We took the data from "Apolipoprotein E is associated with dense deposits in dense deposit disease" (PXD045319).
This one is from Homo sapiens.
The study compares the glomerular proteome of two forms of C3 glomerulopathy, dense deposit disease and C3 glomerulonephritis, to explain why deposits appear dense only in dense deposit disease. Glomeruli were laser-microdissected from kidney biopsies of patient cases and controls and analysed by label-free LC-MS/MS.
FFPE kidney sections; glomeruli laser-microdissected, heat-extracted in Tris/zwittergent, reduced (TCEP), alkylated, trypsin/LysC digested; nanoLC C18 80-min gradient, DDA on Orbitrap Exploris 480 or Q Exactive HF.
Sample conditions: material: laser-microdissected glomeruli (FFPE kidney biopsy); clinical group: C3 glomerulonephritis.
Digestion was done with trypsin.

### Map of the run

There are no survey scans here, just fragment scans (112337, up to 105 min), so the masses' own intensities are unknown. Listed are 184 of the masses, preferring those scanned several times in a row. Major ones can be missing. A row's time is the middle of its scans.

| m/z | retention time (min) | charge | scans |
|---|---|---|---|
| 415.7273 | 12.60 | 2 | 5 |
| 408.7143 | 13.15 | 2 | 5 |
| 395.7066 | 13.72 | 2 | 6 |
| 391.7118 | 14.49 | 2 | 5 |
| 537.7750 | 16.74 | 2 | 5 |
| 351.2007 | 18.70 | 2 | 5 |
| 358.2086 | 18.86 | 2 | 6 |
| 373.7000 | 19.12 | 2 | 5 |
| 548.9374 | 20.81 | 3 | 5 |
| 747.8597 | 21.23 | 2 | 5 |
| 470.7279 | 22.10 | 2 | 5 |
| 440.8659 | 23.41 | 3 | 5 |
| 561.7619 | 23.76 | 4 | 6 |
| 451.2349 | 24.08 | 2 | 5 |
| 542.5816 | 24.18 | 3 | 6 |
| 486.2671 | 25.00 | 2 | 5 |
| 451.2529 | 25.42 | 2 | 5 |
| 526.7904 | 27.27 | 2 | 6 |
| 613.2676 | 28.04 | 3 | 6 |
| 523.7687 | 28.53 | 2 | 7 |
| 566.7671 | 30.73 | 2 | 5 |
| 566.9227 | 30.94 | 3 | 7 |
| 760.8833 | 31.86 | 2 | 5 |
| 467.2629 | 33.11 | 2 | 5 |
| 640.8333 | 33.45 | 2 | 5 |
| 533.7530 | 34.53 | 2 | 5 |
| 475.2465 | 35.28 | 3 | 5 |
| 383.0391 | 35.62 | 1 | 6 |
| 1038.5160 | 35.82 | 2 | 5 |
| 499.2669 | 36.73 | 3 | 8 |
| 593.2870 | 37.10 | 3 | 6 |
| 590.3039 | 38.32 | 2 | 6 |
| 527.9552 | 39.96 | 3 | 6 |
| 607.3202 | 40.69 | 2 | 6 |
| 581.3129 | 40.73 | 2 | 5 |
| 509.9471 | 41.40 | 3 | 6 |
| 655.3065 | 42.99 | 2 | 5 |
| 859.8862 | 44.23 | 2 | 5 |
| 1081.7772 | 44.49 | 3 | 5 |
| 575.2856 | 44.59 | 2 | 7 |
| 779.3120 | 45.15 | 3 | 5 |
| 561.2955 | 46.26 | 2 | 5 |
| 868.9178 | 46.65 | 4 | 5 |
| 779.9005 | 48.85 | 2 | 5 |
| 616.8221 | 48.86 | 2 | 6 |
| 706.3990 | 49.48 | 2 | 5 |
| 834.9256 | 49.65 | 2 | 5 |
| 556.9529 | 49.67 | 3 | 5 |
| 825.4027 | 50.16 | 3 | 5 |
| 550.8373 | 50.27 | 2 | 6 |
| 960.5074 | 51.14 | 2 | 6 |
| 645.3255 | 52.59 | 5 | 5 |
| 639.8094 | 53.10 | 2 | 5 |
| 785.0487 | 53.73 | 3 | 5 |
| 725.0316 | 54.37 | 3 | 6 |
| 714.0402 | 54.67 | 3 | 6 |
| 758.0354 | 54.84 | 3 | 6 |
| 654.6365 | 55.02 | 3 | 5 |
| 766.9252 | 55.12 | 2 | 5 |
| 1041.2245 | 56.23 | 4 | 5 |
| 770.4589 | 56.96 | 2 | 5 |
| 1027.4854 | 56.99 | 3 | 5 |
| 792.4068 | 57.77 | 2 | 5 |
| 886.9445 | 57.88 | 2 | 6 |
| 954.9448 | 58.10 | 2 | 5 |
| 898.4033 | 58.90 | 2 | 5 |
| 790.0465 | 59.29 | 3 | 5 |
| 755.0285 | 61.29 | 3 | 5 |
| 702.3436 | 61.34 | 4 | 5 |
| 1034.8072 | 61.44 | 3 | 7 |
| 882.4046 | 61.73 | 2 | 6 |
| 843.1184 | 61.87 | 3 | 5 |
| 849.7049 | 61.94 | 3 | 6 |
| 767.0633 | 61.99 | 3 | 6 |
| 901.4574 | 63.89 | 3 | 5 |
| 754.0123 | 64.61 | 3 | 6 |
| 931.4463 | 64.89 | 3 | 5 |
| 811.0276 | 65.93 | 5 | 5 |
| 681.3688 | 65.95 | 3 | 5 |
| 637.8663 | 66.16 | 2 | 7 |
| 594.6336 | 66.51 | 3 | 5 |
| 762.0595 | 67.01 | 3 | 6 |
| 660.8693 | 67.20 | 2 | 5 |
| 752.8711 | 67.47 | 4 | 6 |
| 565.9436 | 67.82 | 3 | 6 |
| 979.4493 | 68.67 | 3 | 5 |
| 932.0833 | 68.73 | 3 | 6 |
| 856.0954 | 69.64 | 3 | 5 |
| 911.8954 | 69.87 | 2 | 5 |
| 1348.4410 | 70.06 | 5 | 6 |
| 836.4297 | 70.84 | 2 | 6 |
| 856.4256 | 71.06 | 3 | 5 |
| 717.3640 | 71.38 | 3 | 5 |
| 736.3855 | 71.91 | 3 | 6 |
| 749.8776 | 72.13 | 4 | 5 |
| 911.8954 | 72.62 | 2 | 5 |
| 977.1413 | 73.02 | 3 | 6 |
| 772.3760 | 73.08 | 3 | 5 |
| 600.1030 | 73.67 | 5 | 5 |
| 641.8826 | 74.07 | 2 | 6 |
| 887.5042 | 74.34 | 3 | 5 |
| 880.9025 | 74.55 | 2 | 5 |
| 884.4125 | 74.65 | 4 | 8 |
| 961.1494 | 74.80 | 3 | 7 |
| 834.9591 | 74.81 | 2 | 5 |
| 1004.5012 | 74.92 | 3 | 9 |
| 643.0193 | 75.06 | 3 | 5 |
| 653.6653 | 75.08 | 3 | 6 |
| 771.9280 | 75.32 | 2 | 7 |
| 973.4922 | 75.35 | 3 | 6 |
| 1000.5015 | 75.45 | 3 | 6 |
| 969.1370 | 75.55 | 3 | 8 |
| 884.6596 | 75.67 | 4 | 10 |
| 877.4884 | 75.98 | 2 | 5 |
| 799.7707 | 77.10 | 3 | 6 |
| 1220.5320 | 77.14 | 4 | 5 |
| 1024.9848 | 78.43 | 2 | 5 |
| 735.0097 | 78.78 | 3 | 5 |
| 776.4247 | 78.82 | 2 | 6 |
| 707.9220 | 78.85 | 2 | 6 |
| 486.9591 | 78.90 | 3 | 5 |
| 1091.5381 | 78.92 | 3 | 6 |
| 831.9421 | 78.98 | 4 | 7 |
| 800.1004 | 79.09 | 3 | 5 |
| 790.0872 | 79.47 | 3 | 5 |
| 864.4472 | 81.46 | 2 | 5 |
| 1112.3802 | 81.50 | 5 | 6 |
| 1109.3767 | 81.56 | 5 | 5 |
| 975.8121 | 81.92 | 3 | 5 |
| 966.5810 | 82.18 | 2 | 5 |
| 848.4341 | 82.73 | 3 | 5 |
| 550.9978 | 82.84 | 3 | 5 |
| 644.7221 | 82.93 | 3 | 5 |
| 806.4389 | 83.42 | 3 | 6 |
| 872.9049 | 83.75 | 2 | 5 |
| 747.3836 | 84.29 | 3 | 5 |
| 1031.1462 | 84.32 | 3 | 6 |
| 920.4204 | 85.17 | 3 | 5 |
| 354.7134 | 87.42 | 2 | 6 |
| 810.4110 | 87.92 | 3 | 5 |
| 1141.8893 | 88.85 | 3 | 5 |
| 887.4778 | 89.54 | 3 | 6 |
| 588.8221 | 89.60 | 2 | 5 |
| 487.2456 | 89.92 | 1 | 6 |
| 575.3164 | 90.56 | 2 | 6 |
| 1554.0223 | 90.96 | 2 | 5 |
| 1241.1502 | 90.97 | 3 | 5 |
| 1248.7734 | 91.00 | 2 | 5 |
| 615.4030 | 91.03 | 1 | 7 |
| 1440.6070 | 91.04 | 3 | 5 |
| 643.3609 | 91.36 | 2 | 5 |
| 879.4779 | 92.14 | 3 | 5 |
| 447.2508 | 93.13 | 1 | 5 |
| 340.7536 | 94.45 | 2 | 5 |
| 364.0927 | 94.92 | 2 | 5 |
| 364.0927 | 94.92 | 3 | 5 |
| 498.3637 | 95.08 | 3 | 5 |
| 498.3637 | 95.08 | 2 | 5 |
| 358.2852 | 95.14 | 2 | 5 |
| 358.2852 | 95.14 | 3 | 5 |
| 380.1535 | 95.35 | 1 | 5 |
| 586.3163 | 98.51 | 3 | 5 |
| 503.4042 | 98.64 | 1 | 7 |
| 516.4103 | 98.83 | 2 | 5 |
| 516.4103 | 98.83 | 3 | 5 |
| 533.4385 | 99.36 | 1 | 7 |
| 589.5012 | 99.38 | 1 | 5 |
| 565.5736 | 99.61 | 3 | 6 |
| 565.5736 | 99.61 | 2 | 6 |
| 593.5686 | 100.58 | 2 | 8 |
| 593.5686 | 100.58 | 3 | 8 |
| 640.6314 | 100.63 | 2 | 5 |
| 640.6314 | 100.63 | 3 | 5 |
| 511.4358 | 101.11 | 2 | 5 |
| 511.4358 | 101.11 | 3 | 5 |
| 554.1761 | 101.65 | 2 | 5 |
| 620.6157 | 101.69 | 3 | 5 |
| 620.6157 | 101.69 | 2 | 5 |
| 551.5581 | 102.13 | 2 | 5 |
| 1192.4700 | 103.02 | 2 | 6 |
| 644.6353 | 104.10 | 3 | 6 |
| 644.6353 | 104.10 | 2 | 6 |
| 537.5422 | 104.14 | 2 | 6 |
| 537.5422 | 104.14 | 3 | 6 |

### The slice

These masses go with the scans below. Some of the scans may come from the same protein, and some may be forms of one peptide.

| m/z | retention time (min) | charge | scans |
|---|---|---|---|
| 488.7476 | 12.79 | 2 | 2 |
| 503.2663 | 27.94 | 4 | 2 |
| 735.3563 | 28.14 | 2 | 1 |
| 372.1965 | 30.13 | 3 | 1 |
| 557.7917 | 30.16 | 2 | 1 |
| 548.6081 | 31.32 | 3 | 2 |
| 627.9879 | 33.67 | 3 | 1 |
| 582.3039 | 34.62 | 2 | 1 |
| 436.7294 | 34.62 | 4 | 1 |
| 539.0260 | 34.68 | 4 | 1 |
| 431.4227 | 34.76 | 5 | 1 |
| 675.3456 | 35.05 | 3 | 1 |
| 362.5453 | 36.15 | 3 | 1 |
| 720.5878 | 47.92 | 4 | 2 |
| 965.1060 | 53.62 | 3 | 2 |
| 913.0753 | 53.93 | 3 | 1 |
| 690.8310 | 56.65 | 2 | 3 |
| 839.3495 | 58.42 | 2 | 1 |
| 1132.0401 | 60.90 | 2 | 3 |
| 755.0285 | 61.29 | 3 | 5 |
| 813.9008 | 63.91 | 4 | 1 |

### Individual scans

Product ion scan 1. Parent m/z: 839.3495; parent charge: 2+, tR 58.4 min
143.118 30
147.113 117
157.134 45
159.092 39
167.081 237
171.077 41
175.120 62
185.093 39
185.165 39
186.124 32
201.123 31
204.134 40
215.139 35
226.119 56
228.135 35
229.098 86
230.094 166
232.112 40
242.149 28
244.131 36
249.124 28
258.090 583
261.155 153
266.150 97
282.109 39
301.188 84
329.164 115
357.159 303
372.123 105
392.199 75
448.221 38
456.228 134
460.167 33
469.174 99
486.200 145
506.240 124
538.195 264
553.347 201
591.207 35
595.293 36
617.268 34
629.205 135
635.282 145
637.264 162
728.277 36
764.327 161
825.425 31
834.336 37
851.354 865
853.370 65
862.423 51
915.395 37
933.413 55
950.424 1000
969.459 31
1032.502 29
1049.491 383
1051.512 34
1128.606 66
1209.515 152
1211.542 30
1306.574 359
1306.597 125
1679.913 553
Peptide call: C[Pyro-carbamidomethyl]LDPC[Carbamidomethyl]VVSEENMNK
How sure: 0.70
Runners-up: none close
From: Complement factor H-related protein 5 (CFHR5, Q9BXR6), if the peptide is right
Explained peaks: 147.113 -> y1 | 229.098 -> a2 | 230.094 -> int PC[Carbamidomethyl]-CO | 244.131 -> y2-NH3 | 258.090 -> int PC[Carbamidomethyl] | 261.155 -> y2 | 357.159 -> int PC[Carbamidomethyl]V | 372.123 -> b3 | 392.199 -> y3 | 456.228 -> int PC[Carbamidomethyl]VV | 460.167 -> int SEEN | 469.174 -> b4 | 486.200 -> int LDPC[Carbamidomethyl] | 506.240 -> y4 | 617.268 -> y5-H2O | 629.205 -> b5 | 635.282 -> y5 | 728.277 -> b6 | 764.327 -> y6 | 834.336 -> y7-NH3 | 851.354 -> y7 | 950.424 -> y8 | 1049.491 -> y9 | 1209.515 -> y10 | 1306.574 -> y11

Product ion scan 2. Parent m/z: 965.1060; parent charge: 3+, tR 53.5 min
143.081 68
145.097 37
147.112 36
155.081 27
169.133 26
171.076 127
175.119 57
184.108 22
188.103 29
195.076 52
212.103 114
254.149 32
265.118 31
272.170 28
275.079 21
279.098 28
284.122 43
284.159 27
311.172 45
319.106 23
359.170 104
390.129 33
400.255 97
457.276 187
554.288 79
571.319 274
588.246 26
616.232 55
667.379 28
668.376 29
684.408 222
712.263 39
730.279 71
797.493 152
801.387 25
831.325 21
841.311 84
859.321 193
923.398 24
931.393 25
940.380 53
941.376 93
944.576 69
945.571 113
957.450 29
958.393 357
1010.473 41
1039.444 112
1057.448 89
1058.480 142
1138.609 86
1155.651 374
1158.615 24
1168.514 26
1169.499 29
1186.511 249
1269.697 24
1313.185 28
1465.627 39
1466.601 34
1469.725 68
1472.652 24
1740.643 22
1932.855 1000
Peptide call: EEYGHNEVVEYDC[Carbamidomethyl]NPNFIINGPK[Formyl]K
How sure: 0.90
Runners-up: none close
From: Complement factor H-related protein 5 (CFHR5, Q9BXR6)
Explained peaks: 147.112 -> y1 | 155.081 -> int GP | 184.108 -> int NP-CO | 212.103 -> int NP | 254.149 -> int PK[Formyl] | 275.079 -> int C[Carbamidomethyl]N | 279.098 -> int YD | 311.172 -> int GPK[Formyl] | 359.170 -> int PNF | 400.255 -> y3 | 457.276 -> y4 | 554.288 -> y5-NH3 | 571.319 -> y5 | 616.232 -> b5 | 667.379 -> y6-NH3 | 684.408 -> y6 | 712.263 -> b6-H2O | 730.279 -> b6 | 797.493 -> y7 | 831.325 -> a7 | 841.311 -> b7-H2O | 859.321 -> b7 | 940.380 -> b8-H2O | 941.376 -> b8-NH3 | 958.393 -> b8 | 1039.444 -> b9-H2O | 1057.448 -> b9 | 1138.609 -> y10-NH3 | 1155.651 -> y10 | 1186.511 -> b10 | 1269.697 -> y11

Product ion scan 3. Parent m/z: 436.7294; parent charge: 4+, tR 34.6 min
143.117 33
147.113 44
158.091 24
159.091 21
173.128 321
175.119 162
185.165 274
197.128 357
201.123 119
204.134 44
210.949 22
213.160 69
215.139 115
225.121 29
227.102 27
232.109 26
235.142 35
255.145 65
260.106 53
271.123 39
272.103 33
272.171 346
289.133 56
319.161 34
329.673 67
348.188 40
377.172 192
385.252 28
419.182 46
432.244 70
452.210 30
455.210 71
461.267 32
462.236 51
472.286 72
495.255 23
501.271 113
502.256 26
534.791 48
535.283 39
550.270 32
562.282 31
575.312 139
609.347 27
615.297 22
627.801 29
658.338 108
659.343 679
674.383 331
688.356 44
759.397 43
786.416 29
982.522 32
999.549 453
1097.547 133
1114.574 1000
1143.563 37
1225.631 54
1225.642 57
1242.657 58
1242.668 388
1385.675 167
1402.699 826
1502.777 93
Peptide call: EIVC[Carbamidomethyl]KDGRWQSLPR
How sure: 0.99
Runners-up: none close
From: Complement factor H-related protein 5 (CFHR5, Q9BXR6)
Explained peaks: 158.091 -> y1-NH3 | 159.091 -> imm. W | 173.128 -> int SL-CO | 175.119 -> y1 | 185.165 -> int IV-CO | 201.123 -> int SL | 213.160 -> int IV | 215.139 -> a2 | 225.121 -> b2-H2O | 232.109 -> int VC[Carbamidomethyl]-CO | 255.145 -> y2-NH3 | 260.106 -> int VC[Carbamidomethyl] | 272.171 -> y2 | 289.133 -> int C[Carbamidomethyl]K | 385.252 -> y3 | 472.286 -> y4 | 627.801 -> b10-H2O++ | 982.522 -> y8-NH3 | 999.549 -> y8 | 1097.547 -> y9-NH3 | 1114.574 -> y9 | 1225.642 -> y10-NH3 | 1242.668 -> y10 | 1385.675 -> y11-NH3 | 1402.699 -> y11

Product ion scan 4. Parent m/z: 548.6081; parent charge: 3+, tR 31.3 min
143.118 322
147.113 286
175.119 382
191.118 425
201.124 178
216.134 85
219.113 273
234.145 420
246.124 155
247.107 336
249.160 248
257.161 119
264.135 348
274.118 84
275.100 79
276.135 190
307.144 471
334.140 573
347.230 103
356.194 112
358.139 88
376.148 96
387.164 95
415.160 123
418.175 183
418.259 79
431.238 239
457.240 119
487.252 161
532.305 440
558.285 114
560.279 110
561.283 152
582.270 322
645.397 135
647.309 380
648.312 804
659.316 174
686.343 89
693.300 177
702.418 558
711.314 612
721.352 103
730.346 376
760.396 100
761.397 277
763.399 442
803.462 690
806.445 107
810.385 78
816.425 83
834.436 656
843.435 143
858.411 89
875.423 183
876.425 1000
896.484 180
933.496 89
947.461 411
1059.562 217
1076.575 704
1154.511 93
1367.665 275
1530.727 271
Peptide call: LYAK[Methyl]TGDAVEFQC[Carbamidomethyl]K
How sure: 0.85
Runners-up: none close
From: Complement factor H-related protein 5 (CFHR5, Q9BXR6)
Explained peaks: 147.113 -> y1 | 249.160 -> a2 | 307.144 -> y2 | 418.175 -> y3-NH3 | 582.270 -> y4 | 693.300 -> y5-H2O | 711.314 -> y5 | 763.399 -> b7 | 806.445 -> a8 | 810.385 -> y6 | 816.425 -> b8-H2O | 834.436 -> b8 | 933.496 -> b9 | 1154.511 -> y10 | 1367.665 -> y12 | 1530.727 -> y13

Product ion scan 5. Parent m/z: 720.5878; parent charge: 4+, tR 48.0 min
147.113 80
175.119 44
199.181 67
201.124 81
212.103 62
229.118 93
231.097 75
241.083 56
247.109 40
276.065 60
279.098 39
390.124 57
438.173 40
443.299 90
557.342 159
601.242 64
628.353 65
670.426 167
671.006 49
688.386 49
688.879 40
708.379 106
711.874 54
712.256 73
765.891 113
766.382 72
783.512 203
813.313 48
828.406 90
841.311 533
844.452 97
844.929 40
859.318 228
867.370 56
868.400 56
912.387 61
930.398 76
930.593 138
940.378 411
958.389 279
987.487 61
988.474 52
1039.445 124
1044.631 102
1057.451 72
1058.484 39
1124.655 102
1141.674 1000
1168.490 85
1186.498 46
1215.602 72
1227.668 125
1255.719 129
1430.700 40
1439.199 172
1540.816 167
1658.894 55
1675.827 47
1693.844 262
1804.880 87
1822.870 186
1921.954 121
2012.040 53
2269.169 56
Compared with scan 2, the neutral mass is about 13.97 Da lighter. The peaks in common include that scan's b7, b8, b9, b10 and y1. Shifted by that mass: scan 2's y4 to 443.299, y5 to 557.342, y6 to 670.426, y7 to 783.512, y10 to 1141.674.
Peptide call: EEYGHNEVVEYDC[Carbamidomethyl]NPNFIINGPK[Methyl]K
How sure: 0.85
Runners-up: none close
From: Complement factor H-related protein 5 (CFHR5, Q9BXR6)
Explained peaks: 147.113 -> y1 | 201.124 -> int EV-CO | 212.103 -> int NP | 229.118 -> int EV | 231.097 -> a2 | 241.083 -> b2-H2O | 276.065 -> int DC[Carbamidomethyl] | 279.098 -> int YD | 438.173 -> int GHNE | 443.299 -> y4 | 557.342 -> y5 | 628.353 -> y11++ | 670.426 -> y6 | 708.379 -> y12++ | 765.891 -> y13++ | 783.512 -> y7 | 841.311 -> b7-H2O | 859.318 -> b7 | 930.398 -> a8 | 940.378 -> b8-H2O | 958.389 -> b8 | 1039.445 -> b9-H2O | 1044.631 -> y9 | 1057.451 -> b9 | 1124.655 -> y10-NH3 | 1141.674 -> y10 | 1168.490 -> b10-H2O | 1186.498 -> b10 | 1255.719 -> y11 | 1675.827 -> y14-H2O | 1693.844 -> y14 | 1804.880 -> y15-H2O | 1822.870 -> y15 | 1921.954 -> y16

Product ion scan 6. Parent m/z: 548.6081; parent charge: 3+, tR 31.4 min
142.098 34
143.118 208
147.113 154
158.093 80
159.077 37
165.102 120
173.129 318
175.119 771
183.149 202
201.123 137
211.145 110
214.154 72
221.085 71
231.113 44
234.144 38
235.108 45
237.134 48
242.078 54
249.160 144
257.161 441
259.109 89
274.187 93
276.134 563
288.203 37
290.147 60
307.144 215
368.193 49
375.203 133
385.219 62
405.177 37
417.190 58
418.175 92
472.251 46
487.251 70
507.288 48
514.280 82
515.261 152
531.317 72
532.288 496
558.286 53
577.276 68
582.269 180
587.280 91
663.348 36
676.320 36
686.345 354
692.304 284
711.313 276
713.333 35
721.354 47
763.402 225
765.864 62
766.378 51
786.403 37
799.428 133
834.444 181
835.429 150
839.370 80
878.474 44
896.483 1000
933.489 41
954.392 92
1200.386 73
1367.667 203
Same precursor as scan 4 and at about the same time. Recurring here: scan 4's b7, b8, b9, y1, y2, y4, y5 and y12.
Peptide call: LYAK[Methyl]TGDAVEFQC[Carbamidomethyl]K
How sure: 0.75
Runners-up: LYAKTGD[Methyl]AVEFQC[Carbamidomethyl]K (0.10)
The peaks do not settle the modification site.
From: Complement factor H-related protein 5 (CFHR5, Q9BXR6)
Explained peaks (top candidate): 147.113 -> y1 | 249.160 -> a2 | 307.144 -> y2 | 417.190 -> y3-H2O | 418.175 -> y3-NH3 | 582.269 -> y4 | 711.313 -> y5 | 763.402 -> b7 | 765.864 -> y13++ | 834.444 -> b8 | 933.489 -> b9 | 1367.667 -> y12

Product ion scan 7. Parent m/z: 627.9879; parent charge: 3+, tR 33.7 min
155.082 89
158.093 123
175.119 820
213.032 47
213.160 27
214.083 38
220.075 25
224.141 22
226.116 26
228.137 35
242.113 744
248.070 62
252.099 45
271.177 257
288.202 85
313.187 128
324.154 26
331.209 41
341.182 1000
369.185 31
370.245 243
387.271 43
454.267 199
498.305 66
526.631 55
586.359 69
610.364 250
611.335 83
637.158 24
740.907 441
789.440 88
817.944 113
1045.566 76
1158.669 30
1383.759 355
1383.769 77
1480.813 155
Peptide call: SC[Carbamidomethyl]GPPPQLSNGEVK[Methyl]EIR
How sure: 0.70
Runners-up: SC[Carbamidomethyl]GPPPQLSNGE[Methyl]VKEIR (0.10); SC[Carbamidomethyl]GPPPQLSNGEVKE[Methyl]IR (0.10)
The peaks do not settle the modification site.
From: Complement factor H-related protein 5 (CFHR5, Q9BXR6)
Explained peaks (top candidate): 155.082 -> int GP | 158.093 -> y1-NH3 | 175.119 -> y1 | 220.075 -> a2 | 226.116 -> int PQ | 248.070 -> b2 | 271.177 -> y2-NH3 | 288.202 -> y2 | 526.631 -> y14+++ | 740.907 -> y13++ | 789.440 -> y14++ | 817.944 -> y15++ | 1045.566 -> y9 | 1383.759 -> y12 | 1480.813 -> y13

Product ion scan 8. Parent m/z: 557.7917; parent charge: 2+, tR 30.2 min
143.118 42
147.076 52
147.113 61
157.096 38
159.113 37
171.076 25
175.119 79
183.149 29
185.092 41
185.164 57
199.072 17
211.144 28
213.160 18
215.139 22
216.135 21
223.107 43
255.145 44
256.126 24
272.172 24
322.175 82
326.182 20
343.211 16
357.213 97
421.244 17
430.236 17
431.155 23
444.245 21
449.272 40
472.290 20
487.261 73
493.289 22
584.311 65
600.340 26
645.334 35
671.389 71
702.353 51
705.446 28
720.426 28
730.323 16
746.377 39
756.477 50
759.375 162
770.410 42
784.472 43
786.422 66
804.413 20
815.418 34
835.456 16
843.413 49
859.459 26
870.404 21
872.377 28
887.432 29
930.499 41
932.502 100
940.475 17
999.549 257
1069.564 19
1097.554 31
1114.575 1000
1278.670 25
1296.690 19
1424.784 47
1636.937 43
Compared with scan 3, this peptide measures about 629.32 Da lighter. The peaks in common include scan 3's y1, y2, y4 and y8.
Peptide call: DGRWQSLPR
How sure: 0.99
Runners-up: none close
From: Complement factor H-related protein 5 (CFHR5, Q9BXR6)
Explained peaks: 175.119 -> y1 | 255.145 -> y2-NH3 | 272.172 -> y2 | 472.290 -> y4 | 600.340 -> y5 | 730.323 -> b6 | 786.422 -> y6 | 815.418 -> a7 | 843.413 -> b7 | 940.475 -> b8 | 999.549 -> y8 | 1114.575 -> parent

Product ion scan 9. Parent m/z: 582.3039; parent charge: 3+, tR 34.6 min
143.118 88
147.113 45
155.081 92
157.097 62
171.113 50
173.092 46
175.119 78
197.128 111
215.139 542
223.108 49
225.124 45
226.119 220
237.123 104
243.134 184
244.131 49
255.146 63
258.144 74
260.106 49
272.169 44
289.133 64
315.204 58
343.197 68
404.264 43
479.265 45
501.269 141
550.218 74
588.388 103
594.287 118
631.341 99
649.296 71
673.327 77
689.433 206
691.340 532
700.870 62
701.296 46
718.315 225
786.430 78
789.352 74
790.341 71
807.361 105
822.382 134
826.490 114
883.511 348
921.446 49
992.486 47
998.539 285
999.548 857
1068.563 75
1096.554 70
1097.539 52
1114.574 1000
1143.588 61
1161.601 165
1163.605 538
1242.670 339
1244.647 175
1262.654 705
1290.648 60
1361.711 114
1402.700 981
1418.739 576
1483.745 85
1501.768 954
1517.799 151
Peptide call: EIVC[Carbamidomethyl]KDGRWQSLPR at M+1
How sure: 0.99
Runners-up: none close
From: Complement factor H-related protein 5 (CFHR5, Q9BXR6)
Explained peaks: 175.119 -> y1 | 215.139 -> a2 | 225.124 -> b2-H2O | 243.134 -> b2 | 244.131 -> int KD | 255.146 -> y2-NH3 | 260.106 -> int VC[Carbamidomethyl] | 272.169 -> y2 | 289.133 -> int C[Carbamidomethyl]K | 786.430 -> y6 | 999.548 -> y8 | 1096.554 -> y9-H2O | 1097.539 -> y9-NH3 | 1114.574 -> y9 | 1242.670 -> y10 | 1402.700 -> y11 | 1483.745 -> y12-H2O | 1501.768 -> y12

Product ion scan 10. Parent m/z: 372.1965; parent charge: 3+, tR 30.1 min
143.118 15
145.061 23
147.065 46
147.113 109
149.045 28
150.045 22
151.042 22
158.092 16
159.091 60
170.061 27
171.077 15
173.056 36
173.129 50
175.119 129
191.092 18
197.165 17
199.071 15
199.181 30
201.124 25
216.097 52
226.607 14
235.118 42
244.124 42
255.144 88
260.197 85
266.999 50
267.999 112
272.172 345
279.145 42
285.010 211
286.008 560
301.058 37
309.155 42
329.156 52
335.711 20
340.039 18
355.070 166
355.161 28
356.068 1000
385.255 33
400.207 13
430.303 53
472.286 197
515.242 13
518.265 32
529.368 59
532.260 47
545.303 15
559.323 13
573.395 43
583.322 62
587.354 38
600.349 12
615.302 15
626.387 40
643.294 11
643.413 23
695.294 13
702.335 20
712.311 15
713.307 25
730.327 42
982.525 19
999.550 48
Same neutral mass as scan 8, at another charge and at about the same time. Recurring here: scan 8's b6, y1, y2, y4, y5 and y8.
Peptide call: DGRWQSLPR
How sure: 0.99
Runners-up: none close
From: Complement factor H-related protein 5 (CFHR5, Q9BXR6)
Explained peaks: 145.061 -> a2 | 158.092 -> y1-NH3 | 159.091 -> imm. W | 173.056 -> b2 | 175.119 -> y1 | 255.144 -> y2-NH3 | 272.172 -> y2 | 329.156 -> b3 | 385.255 -> y3 | 400.207 -> int GRW | 472.286 -> y4 | 515.242 -> b4 | 583.322 -> y5-NH3 | 600.349 -> y5 | 615.302 -> a5 | 643.294 -> b5 | 702.335 -> a6 | 712.311 -> b6-H2O | 713.307 -> b6-NH3 | 730.327 -> b6 | 982.525 -> y8-NH3 | 999.550 -> y8

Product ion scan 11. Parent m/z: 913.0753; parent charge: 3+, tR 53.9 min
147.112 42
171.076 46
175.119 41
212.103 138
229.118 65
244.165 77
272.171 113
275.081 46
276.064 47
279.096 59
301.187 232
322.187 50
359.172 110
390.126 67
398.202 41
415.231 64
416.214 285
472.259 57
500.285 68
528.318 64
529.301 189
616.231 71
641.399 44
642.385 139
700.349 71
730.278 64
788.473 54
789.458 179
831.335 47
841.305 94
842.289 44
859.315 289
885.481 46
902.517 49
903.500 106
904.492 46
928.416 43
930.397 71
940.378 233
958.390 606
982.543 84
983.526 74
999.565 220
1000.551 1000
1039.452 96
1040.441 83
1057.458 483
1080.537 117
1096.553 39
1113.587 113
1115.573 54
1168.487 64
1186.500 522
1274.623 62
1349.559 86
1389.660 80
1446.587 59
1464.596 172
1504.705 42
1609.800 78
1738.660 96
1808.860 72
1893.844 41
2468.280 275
Relative to scan 5, the neutral mass is about 142.12 Da lighter. The peaks in common include that scan's b7, b8, b9, b10 and y1. Moved by the same mass: that scan's y4 to 301.187 (y3 here), y5 to 415.231 (y4 here), y6 to 528.318 (y5 here), y7 to 641.399 (y6 here), y9 to 902.517 (y8 here).
Peptide call: EEYGHNEVVEYDC[Carbamidomethyl]NPNFIINGPK
How sure: 0.99
Runners-up: none close
From: Complement factor H-related protein 5 (CFHR5, Q9BXR6)
Explained peaks: 147.112 -> y1 | 212.103 -> int NP | 229.118 -> int EV | 244.165 -> y2 | 275.081 -> int C[Carbamidomethyl]N | 276.064 -> int DC[Carbamidomethyl] | 279.096 -> int YD | 301.187 -> y3 | 359.172 -> int PNF | 398.202 -> y4-NH3 | 415.231 -> y4 | 472.259 -> int PNFI | 500.285 -> y9++ | 528.318 -> y5 | 616.231 -> b5 | 641.399 -> y6 | 730.278 -> b6 | 788.473 -> y7 | 841.305 -> b7-H2O | 842.289 -> b7-NH3 | 859.315 -> b7 | 885.481 -> y8-NH3 | 902.517 -> y8 | 930.397 -> a8 | 940.378 -> b8-H2O | 958.390 -> b8 | 982.543 -> y9-NH3 | 999.565 -> y9 | 1039.452 -> b9-H2O | 1040.441 -> b9-NH3 | 1057.458 -> b9 | 1113.587 -> y10 | 1168.487 -> b10-H2O | 1186.500 -> b10 | 1349.559 -> b11 | 1446.587 -> b12-H2O | 1464.596 -> b12 | 1738.660 -> b14

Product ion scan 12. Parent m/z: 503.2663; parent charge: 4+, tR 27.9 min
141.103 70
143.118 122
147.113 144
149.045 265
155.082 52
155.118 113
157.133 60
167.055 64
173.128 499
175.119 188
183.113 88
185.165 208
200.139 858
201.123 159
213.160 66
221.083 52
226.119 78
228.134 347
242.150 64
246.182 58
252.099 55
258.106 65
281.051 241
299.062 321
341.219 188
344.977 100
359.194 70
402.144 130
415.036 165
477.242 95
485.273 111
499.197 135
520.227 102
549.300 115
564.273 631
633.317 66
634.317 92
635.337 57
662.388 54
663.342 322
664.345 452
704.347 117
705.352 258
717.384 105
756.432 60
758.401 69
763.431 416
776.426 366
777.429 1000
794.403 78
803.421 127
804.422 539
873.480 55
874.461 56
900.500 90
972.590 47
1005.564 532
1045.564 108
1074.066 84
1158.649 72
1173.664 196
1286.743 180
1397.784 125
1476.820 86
Peptide call: not identified

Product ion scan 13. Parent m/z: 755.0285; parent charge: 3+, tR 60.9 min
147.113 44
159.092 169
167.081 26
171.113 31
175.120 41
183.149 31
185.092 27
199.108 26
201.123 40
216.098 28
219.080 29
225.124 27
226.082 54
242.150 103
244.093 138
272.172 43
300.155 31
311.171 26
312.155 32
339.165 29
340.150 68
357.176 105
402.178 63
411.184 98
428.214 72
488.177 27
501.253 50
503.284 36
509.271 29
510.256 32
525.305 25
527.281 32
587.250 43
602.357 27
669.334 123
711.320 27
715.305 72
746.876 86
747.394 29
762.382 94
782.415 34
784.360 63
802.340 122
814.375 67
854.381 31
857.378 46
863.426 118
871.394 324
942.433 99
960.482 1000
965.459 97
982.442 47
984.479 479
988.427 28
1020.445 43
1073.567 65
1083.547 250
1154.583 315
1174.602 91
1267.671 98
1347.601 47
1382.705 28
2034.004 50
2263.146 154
Peptide call: IQC[Carbamidomethyl]VDGEWTTLPTC[Carbamidomethyl]VEQVK
How sure: 0.99
Runners-up: none close
From: Complement factor H-related protein 5 (CFHR5, Q9BXR6)
Explained peaks: 147.113 -> y1 | 159.092 -> imm. W | 225.124 -> b2-NH3 | 242.150 -> b2 | 402.178 -> b3 | 488.177 -> int DGEW | 501.253 -> b4 | 503.284 -> y4 | 587.250 -> int PTC[Carbamidomethyl]VE | 602.357 -> y5 | 715.305 -> int PTC[Carbamidomethyl]VEQ | 762.382 -> y6 | 802.340 -> b7 | 863.426 -> y7 | 960.482 -> y8 | 988.427 -> b8 | 1073.567 -> y9 | 1174.602 -> y10
Probable co-eluting peptide: QDIAVISDSYFPR, charge 2, m/z 755.88; its peaks: 175.120 -> y1 | 244.093 -> b2 | 272.172 -> y2 | 357.176 -> b3 | 428.214 -> b4 | 527.281 -> b5 | 669.334 -> y5 | 784.360 -> y6 | 871.394 -> y7 | 984.479 -> y8 | 1083.547 -> y9 | 1154.583 -> y10 | 1267.671 -> y11 | 1382.705 -> y12

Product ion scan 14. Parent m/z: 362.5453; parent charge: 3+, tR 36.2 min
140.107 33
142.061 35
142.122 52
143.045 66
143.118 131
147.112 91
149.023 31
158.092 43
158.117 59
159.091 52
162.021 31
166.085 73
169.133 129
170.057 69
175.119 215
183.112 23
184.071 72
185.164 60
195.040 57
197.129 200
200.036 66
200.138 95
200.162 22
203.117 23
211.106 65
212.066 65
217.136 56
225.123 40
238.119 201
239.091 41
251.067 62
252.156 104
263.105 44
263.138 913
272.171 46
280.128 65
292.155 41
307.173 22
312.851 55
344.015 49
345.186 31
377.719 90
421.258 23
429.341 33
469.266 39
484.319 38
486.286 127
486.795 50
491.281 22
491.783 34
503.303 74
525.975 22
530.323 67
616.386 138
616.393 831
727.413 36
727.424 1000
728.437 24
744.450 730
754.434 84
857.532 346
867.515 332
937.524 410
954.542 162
Peptide call: NNIQLK[Methyl]WR
How sure: 0.90
Runners-up: none close
From: Complement factor H-related protein 5 (CFHR5, Q9BXR6)
Explained peaks: 158.092 -> y1-NH3 | 159.091 -> imm. W | 175.119 -> y1 | 212.066 -> b2-NH3 | 252.156 -> y3++ | 486.286 -> y7++ | 503.303 -> y3 | 616.393 -> y4 | 727.424 -> y5-NH3 | 744.450 -> y5 | 857.532 -> y6 | 954.542 -> y7-NH3

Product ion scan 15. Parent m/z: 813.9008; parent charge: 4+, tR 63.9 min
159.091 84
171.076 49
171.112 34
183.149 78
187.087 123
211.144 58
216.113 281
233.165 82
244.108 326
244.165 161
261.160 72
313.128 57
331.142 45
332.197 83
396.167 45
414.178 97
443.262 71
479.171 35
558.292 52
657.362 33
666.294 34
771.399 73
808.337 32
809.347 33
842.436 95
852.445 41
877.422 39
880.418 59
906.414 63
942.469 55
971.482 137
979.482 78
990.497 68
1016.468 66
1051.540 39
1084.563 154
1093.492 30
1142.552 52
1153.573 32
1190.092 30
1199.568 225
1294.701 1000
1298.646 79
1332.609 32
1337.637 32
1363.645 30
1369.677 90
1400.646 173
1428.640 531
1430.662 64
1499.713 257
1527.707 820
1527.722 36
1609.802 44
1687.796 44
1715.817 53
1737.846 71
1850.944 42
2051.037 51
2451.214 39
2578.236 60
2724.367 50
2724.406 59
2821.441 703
Peptide call: GWSTPPIC[Carbamidomethyl]SFTK[Methyl]GEC[Carbamidomethyl]HVPILEANVDAQPK
How sure: 0.30
Runners-up: none close
From: Complement factor H-related protein 5 (CFHR5, Q9BXR6), if the peptide is right
Explained peaks: 159.091 -> imm. W | 183.149 -> int PI-CO | 211.144 -> int PI | 216.113 -> a2 | 244.108 -> b2 | 244.165 -> y2 | 313.128 -> b3-H2O | 331.142 -> b3 | 414.178 -> b4-H2O | 443.262 -> y4 | 558.292 -> y5 | 657.362 -> y6 | 771.399 -> y7 | 842.436 -> y8 | 971.482 -> y9 | 1051.540 -> y19-H2O++ | 1084.563 -> y10 | 1294.701 -> y12 | 1298.646 -> b23++ | 2578.236 -> b23-H2O | 2724.367 -> y24 | 2821.441 -> y25

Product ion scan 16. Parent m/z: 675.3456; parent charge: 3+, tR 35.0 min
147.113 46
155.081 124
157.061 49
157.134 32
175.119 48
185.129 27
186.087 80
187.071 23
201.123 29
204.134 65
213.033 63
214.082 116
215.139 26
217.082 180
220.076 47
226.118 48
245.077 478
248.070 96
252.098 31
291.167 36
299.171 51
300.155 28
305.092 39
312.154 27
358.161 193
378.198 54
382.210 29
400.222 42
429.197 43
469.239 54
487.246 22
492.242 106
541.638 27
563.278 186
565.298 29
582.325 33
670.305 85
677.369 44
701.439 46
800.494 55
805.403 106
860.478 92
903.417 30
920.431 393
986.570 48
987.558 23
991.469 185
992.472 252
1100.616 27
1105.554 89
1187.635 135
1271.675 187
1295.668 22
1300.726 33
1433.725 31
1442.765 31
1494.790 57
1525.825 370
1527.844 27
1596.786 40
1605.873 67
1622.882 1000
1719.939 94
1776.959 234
Peptide call: SC[Carbamidomethyl]GPPPQLSNGEVK[Formyl]EIRK
How sure: 0.85
Runners-up: none close
From: Complement factor H-related protein 5 (CFHR5, Q9BXR6)
Explained peaks: 147.113 -> y1 | 220.076 -> a2 | 248.070 -> b2 | 305.092 -> b3 | 701.439 -> y5 | 800.494 -> y6 | 860.478 -> y15++ | 986.570 -> y8 | 1100.616 -> y9 | 1187.635 -> y10 | 1300.726 -> y11 | 1525.825 -> y13 | 1605.873 -> y14-NH3 | 1622.882 -> y14 | 1719.939 -> y15 | 1776.959 -> y16

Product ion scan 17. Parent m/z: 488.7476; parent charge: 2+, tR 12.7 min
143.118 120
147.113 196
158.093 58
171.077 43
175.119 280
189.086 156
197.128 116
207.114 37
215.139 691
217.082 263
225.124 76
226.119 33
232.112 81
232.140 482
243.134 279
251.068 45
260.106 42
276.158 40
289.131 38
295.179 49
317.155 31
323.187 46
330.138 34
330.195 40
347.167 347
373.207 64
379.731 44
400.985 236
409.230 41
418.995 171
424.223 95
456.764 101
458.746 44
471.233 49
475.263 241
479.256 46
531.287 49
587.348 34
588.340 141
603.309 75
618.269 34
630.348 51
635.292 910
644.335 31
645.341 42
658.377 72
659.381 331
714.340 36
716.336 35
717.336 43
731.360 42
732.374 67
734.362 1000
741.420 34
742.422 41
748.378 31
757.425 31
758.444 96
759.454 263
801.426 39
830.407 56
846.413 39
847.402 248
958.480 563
Relative to scan 3, the neutral mass is about 767.41 Da lighter. Recurring here: that scan's y1. Moved by the same mass: that scan's y8 to 232.140 (y2 here), y9 to 347.167 (y3 here), y10 to 475.263 (y4 here), y11 to 635.292 (y5 here).
Peptide call: EIVC[Carbamidomethyl]KDGR
How sure: 0.99
Runners-up: none close
From: Complement factor H-related protein 5 (CFHR5, Q9BXR6)
Explained peaks: 158.093 -> y1-NH3 | 175.119 -> y1 | 215.139 -> a2 | 225.124 -> b2-H2O | 232.112 -> int VC[Carbamidomethyl]-CO | 232.140 -> y2 | 243.134 -> b2 | 260.106 -> int VC[Carbamidomethyl] | 289.131 -> int C[Carbamidomethyl]K | 330.138 -> y3-NH3 | 347.167 -> y3 | 424.223 -> y7++ | 475.263 -> y4 | 618.269 -> y5-NH3 | 635.292 -> y5 | 717.336 -> y6-NH3 | 734.362 -> y6

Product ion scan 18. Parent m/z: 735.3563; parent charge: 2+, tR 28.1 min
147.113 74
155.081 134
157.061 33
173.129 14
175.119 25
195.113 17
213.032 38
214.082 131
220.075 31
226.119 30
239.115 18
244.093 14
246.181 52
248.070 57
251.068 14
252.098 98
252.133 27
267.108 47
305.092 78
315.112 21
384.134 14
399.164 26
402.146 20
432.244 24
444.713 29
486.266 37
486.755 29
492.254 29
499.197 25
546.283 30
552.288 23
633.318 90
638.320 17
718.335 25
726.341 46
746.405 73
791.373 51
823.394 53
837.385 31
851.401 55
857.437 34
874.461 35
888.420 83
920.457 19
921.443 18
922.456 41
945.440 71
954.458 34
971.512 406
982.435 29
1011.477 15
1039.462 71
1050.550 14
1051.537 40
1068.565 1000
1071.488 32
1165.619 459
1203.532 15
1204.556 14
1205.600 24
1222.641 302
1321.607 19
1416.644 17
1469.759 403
Relative to scan 16, the neutral mass is about 554.32 Da lighter. The peaks in common include that scan's b2, b3 and y1. Shifted by that mass: scan 16's y6 to 246.181 (y2 here), y8 to 432.244 (y4 here), y10 to 633.318 (y6 here), y11 to 746.405 (y7 here), y13 to 971.512 (y9 here).
Peptide call: SC[Carbamidomethyl]GPPPQLSNGEVK
How sure: 0.99
Runners-up: none close
From: Complement factor H-related protein 5 (CFHR5, Q9BXR6)
Explained peaks: 147.113 -> y1 | 155.081 -> int GP | 195.113 -> int PP | 220.075 -> a2 | 226.119 -> int PQ | 246.181 -> y2 | 248.070 -> b2 | 252.133 -> int GPP | 305.092 -> b3 | 315.112 -> int C[Carbamidomethyl]GP | 384.134 -> b4-H2O | 402.146 -> b4 | 432.244 -> y4 | 486.266 -> y9++ | 499.197 -> b5 | 546.283 -> y5 | 633.318 -> y6 | 726.341 -> parent-H2O++ | 746.405 -> y7 | 837.385 -> b8 | 857.437 -> y8-NH3 | 874.461 -> y8 | 971.512 -> y9 | 1050.550 -> y10-H2O | 1051.537 -> y10-NH3 | 1068.565 -> y10 | 1165.619 -> y11 | 1222.641 -> y12

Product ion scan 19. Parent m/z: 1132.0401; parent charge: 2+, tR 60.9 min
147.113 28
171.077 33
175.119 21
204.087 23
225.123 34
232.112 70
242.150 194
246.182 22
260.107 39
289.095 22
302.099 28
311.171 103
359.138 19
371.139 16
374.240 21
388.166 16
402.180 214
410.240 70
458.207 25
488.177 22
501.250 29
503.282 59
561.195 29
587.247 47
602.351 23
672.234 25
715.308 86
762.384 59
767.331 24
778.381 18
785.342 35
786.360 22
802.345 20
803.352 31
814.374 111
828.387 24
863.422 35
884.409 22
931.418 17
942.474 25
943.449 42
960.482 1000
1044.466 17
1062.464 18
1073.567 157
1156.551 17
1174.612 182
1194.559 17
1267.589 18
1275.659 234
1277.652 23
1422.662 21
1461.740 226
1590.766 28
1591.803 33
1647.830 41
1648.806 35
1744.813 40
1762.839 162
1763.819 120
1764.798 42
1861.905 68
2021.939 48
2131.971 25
Same neutral mass as scan 13, at another charge and at about the same time. Shared peaks include that scan's y1, y4, y5, y6, y7, y8, y9 and y10.
Peptide call: IQC[Carbamidomethyl]VDGEWTTLPTC[Carbamidomethyl]VEQVK
How sure: 0.99
Runners-up: none close
From: Complement factor H-related protein 5 (CFHR5, Q9BXR6)
Explained peaks: 147.113 -> y1 | 225.123 -> b2-NH3 | 232.112 -> int C[Carbamidomethyl]V-CO | 242.150 -> b2 | 246.182 -> y2 | 260.107 -> int C[Carbamidomethyl]V | 289.095 -> int QC[Carbamidomethyl] | 302.099 -> int DGE | 359.138 -> int PTC[Carbamidomethyl] | 374.240 -> y3 | 388.166 -> int QC[Carbamidomethyl]V | 402.180 -> b3 | 458.207 -> int PTC[Carbamidomethyl]V | 488.177 -> int DGEW | 501.250 -> b4 | 503.282 -> y4 | 587.247 -> int PTC[Carbamidomethyl]VE | 602.351 -> y5 | 715.308 -> int PTC[Carbamidomethyl]VEQ | 762.384 -> y6 | 802.345 -> b7 | 863.422 -> y7 | 942.474 -> y8-H2O | 943.449 -> y8-NH3 | 960.482 -> y8 | 1073.567 -> y9 | 1174.612 -> y10 | 1275.659 -> y11 | 1461.740 -> y12 | 1744.813 -> y15-H2O | 1762.839 -> y15 | 1861.905 -> y16 | 2021.939 -> y17 | 2131.971 -> y18-H2O

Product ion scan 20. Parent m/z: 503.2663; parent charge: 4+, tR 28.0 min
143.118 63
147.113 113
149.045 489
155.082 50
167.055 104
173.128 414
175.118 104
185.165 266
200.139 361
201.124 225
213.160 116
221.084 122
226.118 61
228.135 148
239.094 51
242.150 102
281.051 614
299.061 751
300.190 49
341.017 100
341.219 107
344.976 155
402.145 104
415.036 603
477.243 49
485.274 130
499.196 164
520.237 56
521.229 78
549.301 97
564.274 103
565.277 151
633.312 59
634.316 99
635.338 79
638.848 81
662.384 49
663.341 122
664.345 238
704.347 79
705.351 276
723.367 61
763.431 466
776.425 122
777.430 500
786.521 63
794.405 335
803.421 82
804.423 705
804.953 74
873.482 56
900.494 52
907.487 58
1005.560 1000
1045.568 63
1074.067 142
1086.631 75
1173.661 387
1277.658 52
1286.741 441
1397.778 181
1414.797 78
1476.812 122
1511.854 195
Peptide call: SC[Carbamidomethyl]GPPPQLSNGEVK[Methyl]EIRK
How sure: 0.25
Runners-up: none close
From: Complement factor H-related protein 5 (CFHR5, Q9BXR6), if the peptide is right
Explained peaks: 147.113 -> y1 | 200.139 -> y3-NH3++ | 402.145 -> b4 | 499.196 -> b5 | 786.521 -> y6 | 804.953 -> y14++ | 873.482 -> y16-NH3++ | 1086.631 -> y9 | 1173.661 -> y10 | 1286.741 -> y11 | 1397.778 -> y12-NH3 | 1414.797 -> y12 | 1511.854 -> y13

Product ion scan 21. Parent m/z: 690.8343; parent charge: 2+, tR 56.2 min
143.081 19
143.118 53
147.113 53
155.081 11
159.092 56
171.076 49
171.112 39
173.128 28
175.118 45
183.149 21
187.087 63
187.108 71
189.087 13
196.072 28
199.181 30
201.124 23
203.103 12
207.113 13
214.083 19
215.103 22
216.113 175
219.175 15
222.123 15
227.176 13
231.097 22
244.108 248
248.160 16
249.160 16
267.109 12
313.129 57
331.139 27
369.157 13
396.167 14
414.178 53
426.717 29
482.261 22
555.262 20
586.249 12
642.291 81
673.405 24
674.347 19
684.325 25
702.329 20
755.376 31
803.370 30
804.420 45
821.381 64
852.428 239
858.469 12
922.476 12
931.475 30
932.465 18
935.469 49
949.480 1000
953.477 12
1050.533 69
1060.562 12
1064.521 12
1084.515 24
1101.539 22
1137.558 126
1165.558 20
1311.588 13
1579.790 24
Peptide call: GWSTPPIC[Carbamidomethyl]SFTK
How sure: 0.99
Runners-up: none close
From: Complement factor H-related protein 5 (CFHR5, Q9BXR6)
Explained peaks: 147.113 -> y1 | 159.092 -> imm. W | 171.076 -> int ST-H2O | 189.087 -> int ST | 216.113 -> a2 | 244.108 -> b2 | 248.160 -> y2 | 313.129 -> b3-H2O | 331.139 -> b3 | 414.178 -> b4-H2O | 426.717 -> y7++ | 482.261 -> y4 | 555.262 -> int PPIC[Carbamidomethyl]S | 642.291 -> y5 | 702.329 -> int PPIC[Carbamidomethyl]SF | 755.376 -> y6 | 852.428 -> y7 | 931.475 -> y8-H2O | 949.480 -> y8 | 1050.533 -> y9 | 1137.558 -> y10

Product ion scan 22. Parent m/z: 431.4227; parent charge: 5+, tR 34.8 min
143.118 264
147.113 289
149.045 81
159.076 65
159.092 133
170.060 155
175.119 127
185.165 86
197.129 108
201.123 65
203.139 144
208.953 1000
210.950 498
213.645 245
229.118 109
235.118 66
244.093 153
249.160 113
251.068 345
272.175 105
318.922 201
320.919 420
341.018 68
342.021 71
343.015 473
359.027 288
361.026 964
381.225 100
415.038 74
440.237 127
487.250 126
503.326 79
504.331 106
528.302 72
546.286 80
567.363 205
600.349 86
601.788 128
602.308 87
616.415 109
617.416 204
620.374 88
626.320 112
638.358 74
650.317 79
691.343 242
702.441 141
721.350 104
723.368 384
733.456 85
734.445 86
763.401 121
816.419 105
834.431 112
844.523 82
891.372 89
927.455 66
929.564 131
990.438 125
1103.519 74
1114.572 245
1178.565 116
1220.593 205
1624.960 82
Peptide call: LYAK[Methyl]TGDAVEFQC[Carbamidomethyl]KFPHK
How sure: 0.30
Runners-up: none close
From: Complement factor H-related protein 5 (CFHR5, Q9BXR6), if the peptide is right
Explained peaks: 147.113 -> y1 | 249.160 -> a2 | 381.225 -> y3 | 528.302 -> y4 | 546.286 -> y8++ | 601.788 -> y9-H2O++ | 626.320 -> y16+++ | 763.401 -> b7 | 816.419 -> y6 | 834.431 -> b8 | 927.455 -> y7-NH3 | 1220.593 -> y9

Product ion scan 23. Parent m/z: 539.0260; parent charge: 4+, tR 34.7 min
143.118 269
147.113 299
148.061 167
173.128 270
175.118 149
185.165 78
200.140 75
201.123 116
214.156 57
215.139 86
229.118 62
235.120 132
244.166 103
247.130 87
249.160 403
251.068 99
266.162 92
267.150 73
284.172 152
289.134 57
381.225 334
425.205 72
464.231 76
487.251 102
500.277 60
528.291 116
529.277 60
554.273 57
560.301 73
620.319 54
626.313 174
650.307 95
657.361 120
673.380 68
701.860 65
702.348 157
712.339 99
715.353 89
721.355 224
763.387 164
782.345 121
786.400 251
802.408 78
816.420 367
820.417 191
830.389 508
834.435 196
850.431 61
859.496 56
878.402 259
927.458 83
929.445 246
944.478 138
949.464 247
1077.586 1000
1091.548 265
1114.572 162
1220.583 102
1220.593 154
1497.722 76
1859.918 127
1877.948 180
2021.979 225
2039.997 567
Against scan 4, this peptide measures about 509.27 Da heavier. The peaks in common include scan 4's b7, b8 and y1. Moved by the same mass: scan 4's y2 to 816.420 (y6 here), y4 to 1091.548 (y8 here), y5 to 1220.583 (y9 here), y13 to 2039.997 (y17 here).
Peptide call: LYAK[Methyl]TGDAVEFQC[Carbamidomethyl]KFPHK
How sure: 0.70
Runners-up: LYAKTGD[Methyl]AVEFQC[Carbamidomethyl]KFPHK (0.10)
The peaks do not settle the modification site.
From: Complement factor H-related protein 5 (CFHR5, Q9BXR6), if the peptide is right
Explained peaks (top candidate): 147.113 -> y1 | 249.160 -> a2 | 266.162 -> y2-H2O | 267.150 -> y2-NH3 | 284.172 -> y2 | 381.225 -> y3 | 464.231 -> y11+++ | 528.291 -> y4 | 626.313 -> y16+++ | 763.387 -> b7 | 816.420 -> y6 | 834.435 -> b8 | 927.458 -> y7-NH3 | 944.478 -> y7 | 1091.548 -> y8 | 1220.583 -> y9 | 1497.722 -> b13 | 1859.918 -> y16-NH3 | 2021.979 -> y17-H2O | 2039.997 -> y17

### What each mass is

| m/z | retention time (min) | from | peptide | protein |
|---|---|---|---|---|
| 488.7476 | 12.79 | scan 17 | EIVC[Carbamidomethyl]KDGR | CFHR5 |
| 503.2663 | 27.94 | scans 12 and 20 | SC[Carbamidomethyl]GPPPQLSNGEVK[Methyl]EIRK (only a guess) | CFHR5, if the peptide is right |
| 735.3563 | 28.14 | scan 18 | SC[Carbamidomethyl]GPPPQLSNGEVK | CFHR5 |
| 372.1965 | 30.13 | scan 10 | DGRWQSLPR | CFHR5 |
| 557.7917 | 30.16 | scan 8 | DGRWQSLPR | CFHR5 |
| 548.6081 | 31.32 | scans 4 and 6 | LYAK[Methyl]TGDAVEFQC[Carbamidomethyl]K | CFHR5 |
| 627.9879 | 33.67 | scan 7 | SC[Carbamidomethyl]GPPPQLSNGEVK[Methyl]EIR (site uncertain) | CFHR5 |
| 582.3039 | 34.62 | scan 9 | EIVC[Carbamidomethyl]KDGRWQSLPR at M+1 | CFHR5 |
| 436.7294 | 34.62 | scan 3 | EIVC[Carbamidomethyl]KDGRWQSLPR | CFHR5 |
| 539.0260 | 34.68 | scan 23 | LYAK[Methyl]TGDAVEFQC[Carbamidomethyl]KFPHK (uncertain) | CFHR5, if the peptide is right |
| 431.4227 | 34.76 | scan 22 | LYAK[Methyl]TGDAVEFQC[Carbamidomethyl]KFPHK (only a guess) | CFHR5, if the peptide is right |
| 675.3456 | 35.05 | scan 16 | SC[Carbamidomethyl]GPPPQLSNGEVK[Formyl]EIRK | CFHR5 |
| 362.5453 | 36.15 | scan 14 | NNIQLK[Methyl]WR | CFHR5 |
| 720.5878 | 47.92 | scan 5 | EEYGHNEVVEYDC[Carbamidomethyl]NPNFIINGPK[Methyl]K | CFHR5 |
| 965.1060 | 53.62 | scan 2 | EEYGHNEVVEYDC[Carbamidomethyl]NPNFIINGPK[Formyl]K | CFHR5 |
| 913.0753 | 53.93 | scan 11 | EEYGHNEVVEYDC[Carbamidomethyl]NPNFIINGPK | CFHR5 |
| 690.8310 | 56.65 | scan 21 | GWSTPPIC[Carbamidomethyl]SFTK | CFHR5 |
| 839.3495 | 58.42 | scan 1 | C[Pyro-carbamidomethyl]LDPC[Carbamidomethyl]VVSEENMNK (uncertain) | CFHR5, if the peptide is right |
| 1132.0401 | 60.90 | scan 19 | IQC[Carbamidomethyl]VDGEWTTLPTC[Carbamidomethyl]VEQVK | CFHR5 |
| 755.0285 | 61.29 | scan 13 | IQC[Carbamidomethyl]VDGEWTTLPTC[Carbamidomethyl]VEQVK | CFHR5 |
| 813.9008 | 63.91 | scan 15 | GWSTPPIC[Carbamidomethyl]SFTK[Methyl]GEC[Carbamidomethyl]HVPILEANVDAQPK (only a guess) | CFHR5, if the peptide is right |

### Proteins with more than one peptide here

- Scans 2, 3, 4, 5, 6, 7, 8, 9, 10, 11, 13, 14, 16, 17, 18, 19 and 21: 12 peptides of Complement factor H-related protein 5 (CFHR5, Q9BXR6). These scans cover residues 133-144, 207-267, 428-441, 517-524 and 529-542 of its 569 residues. Scans 1, 15, 20, 22 and 23 may belong here too.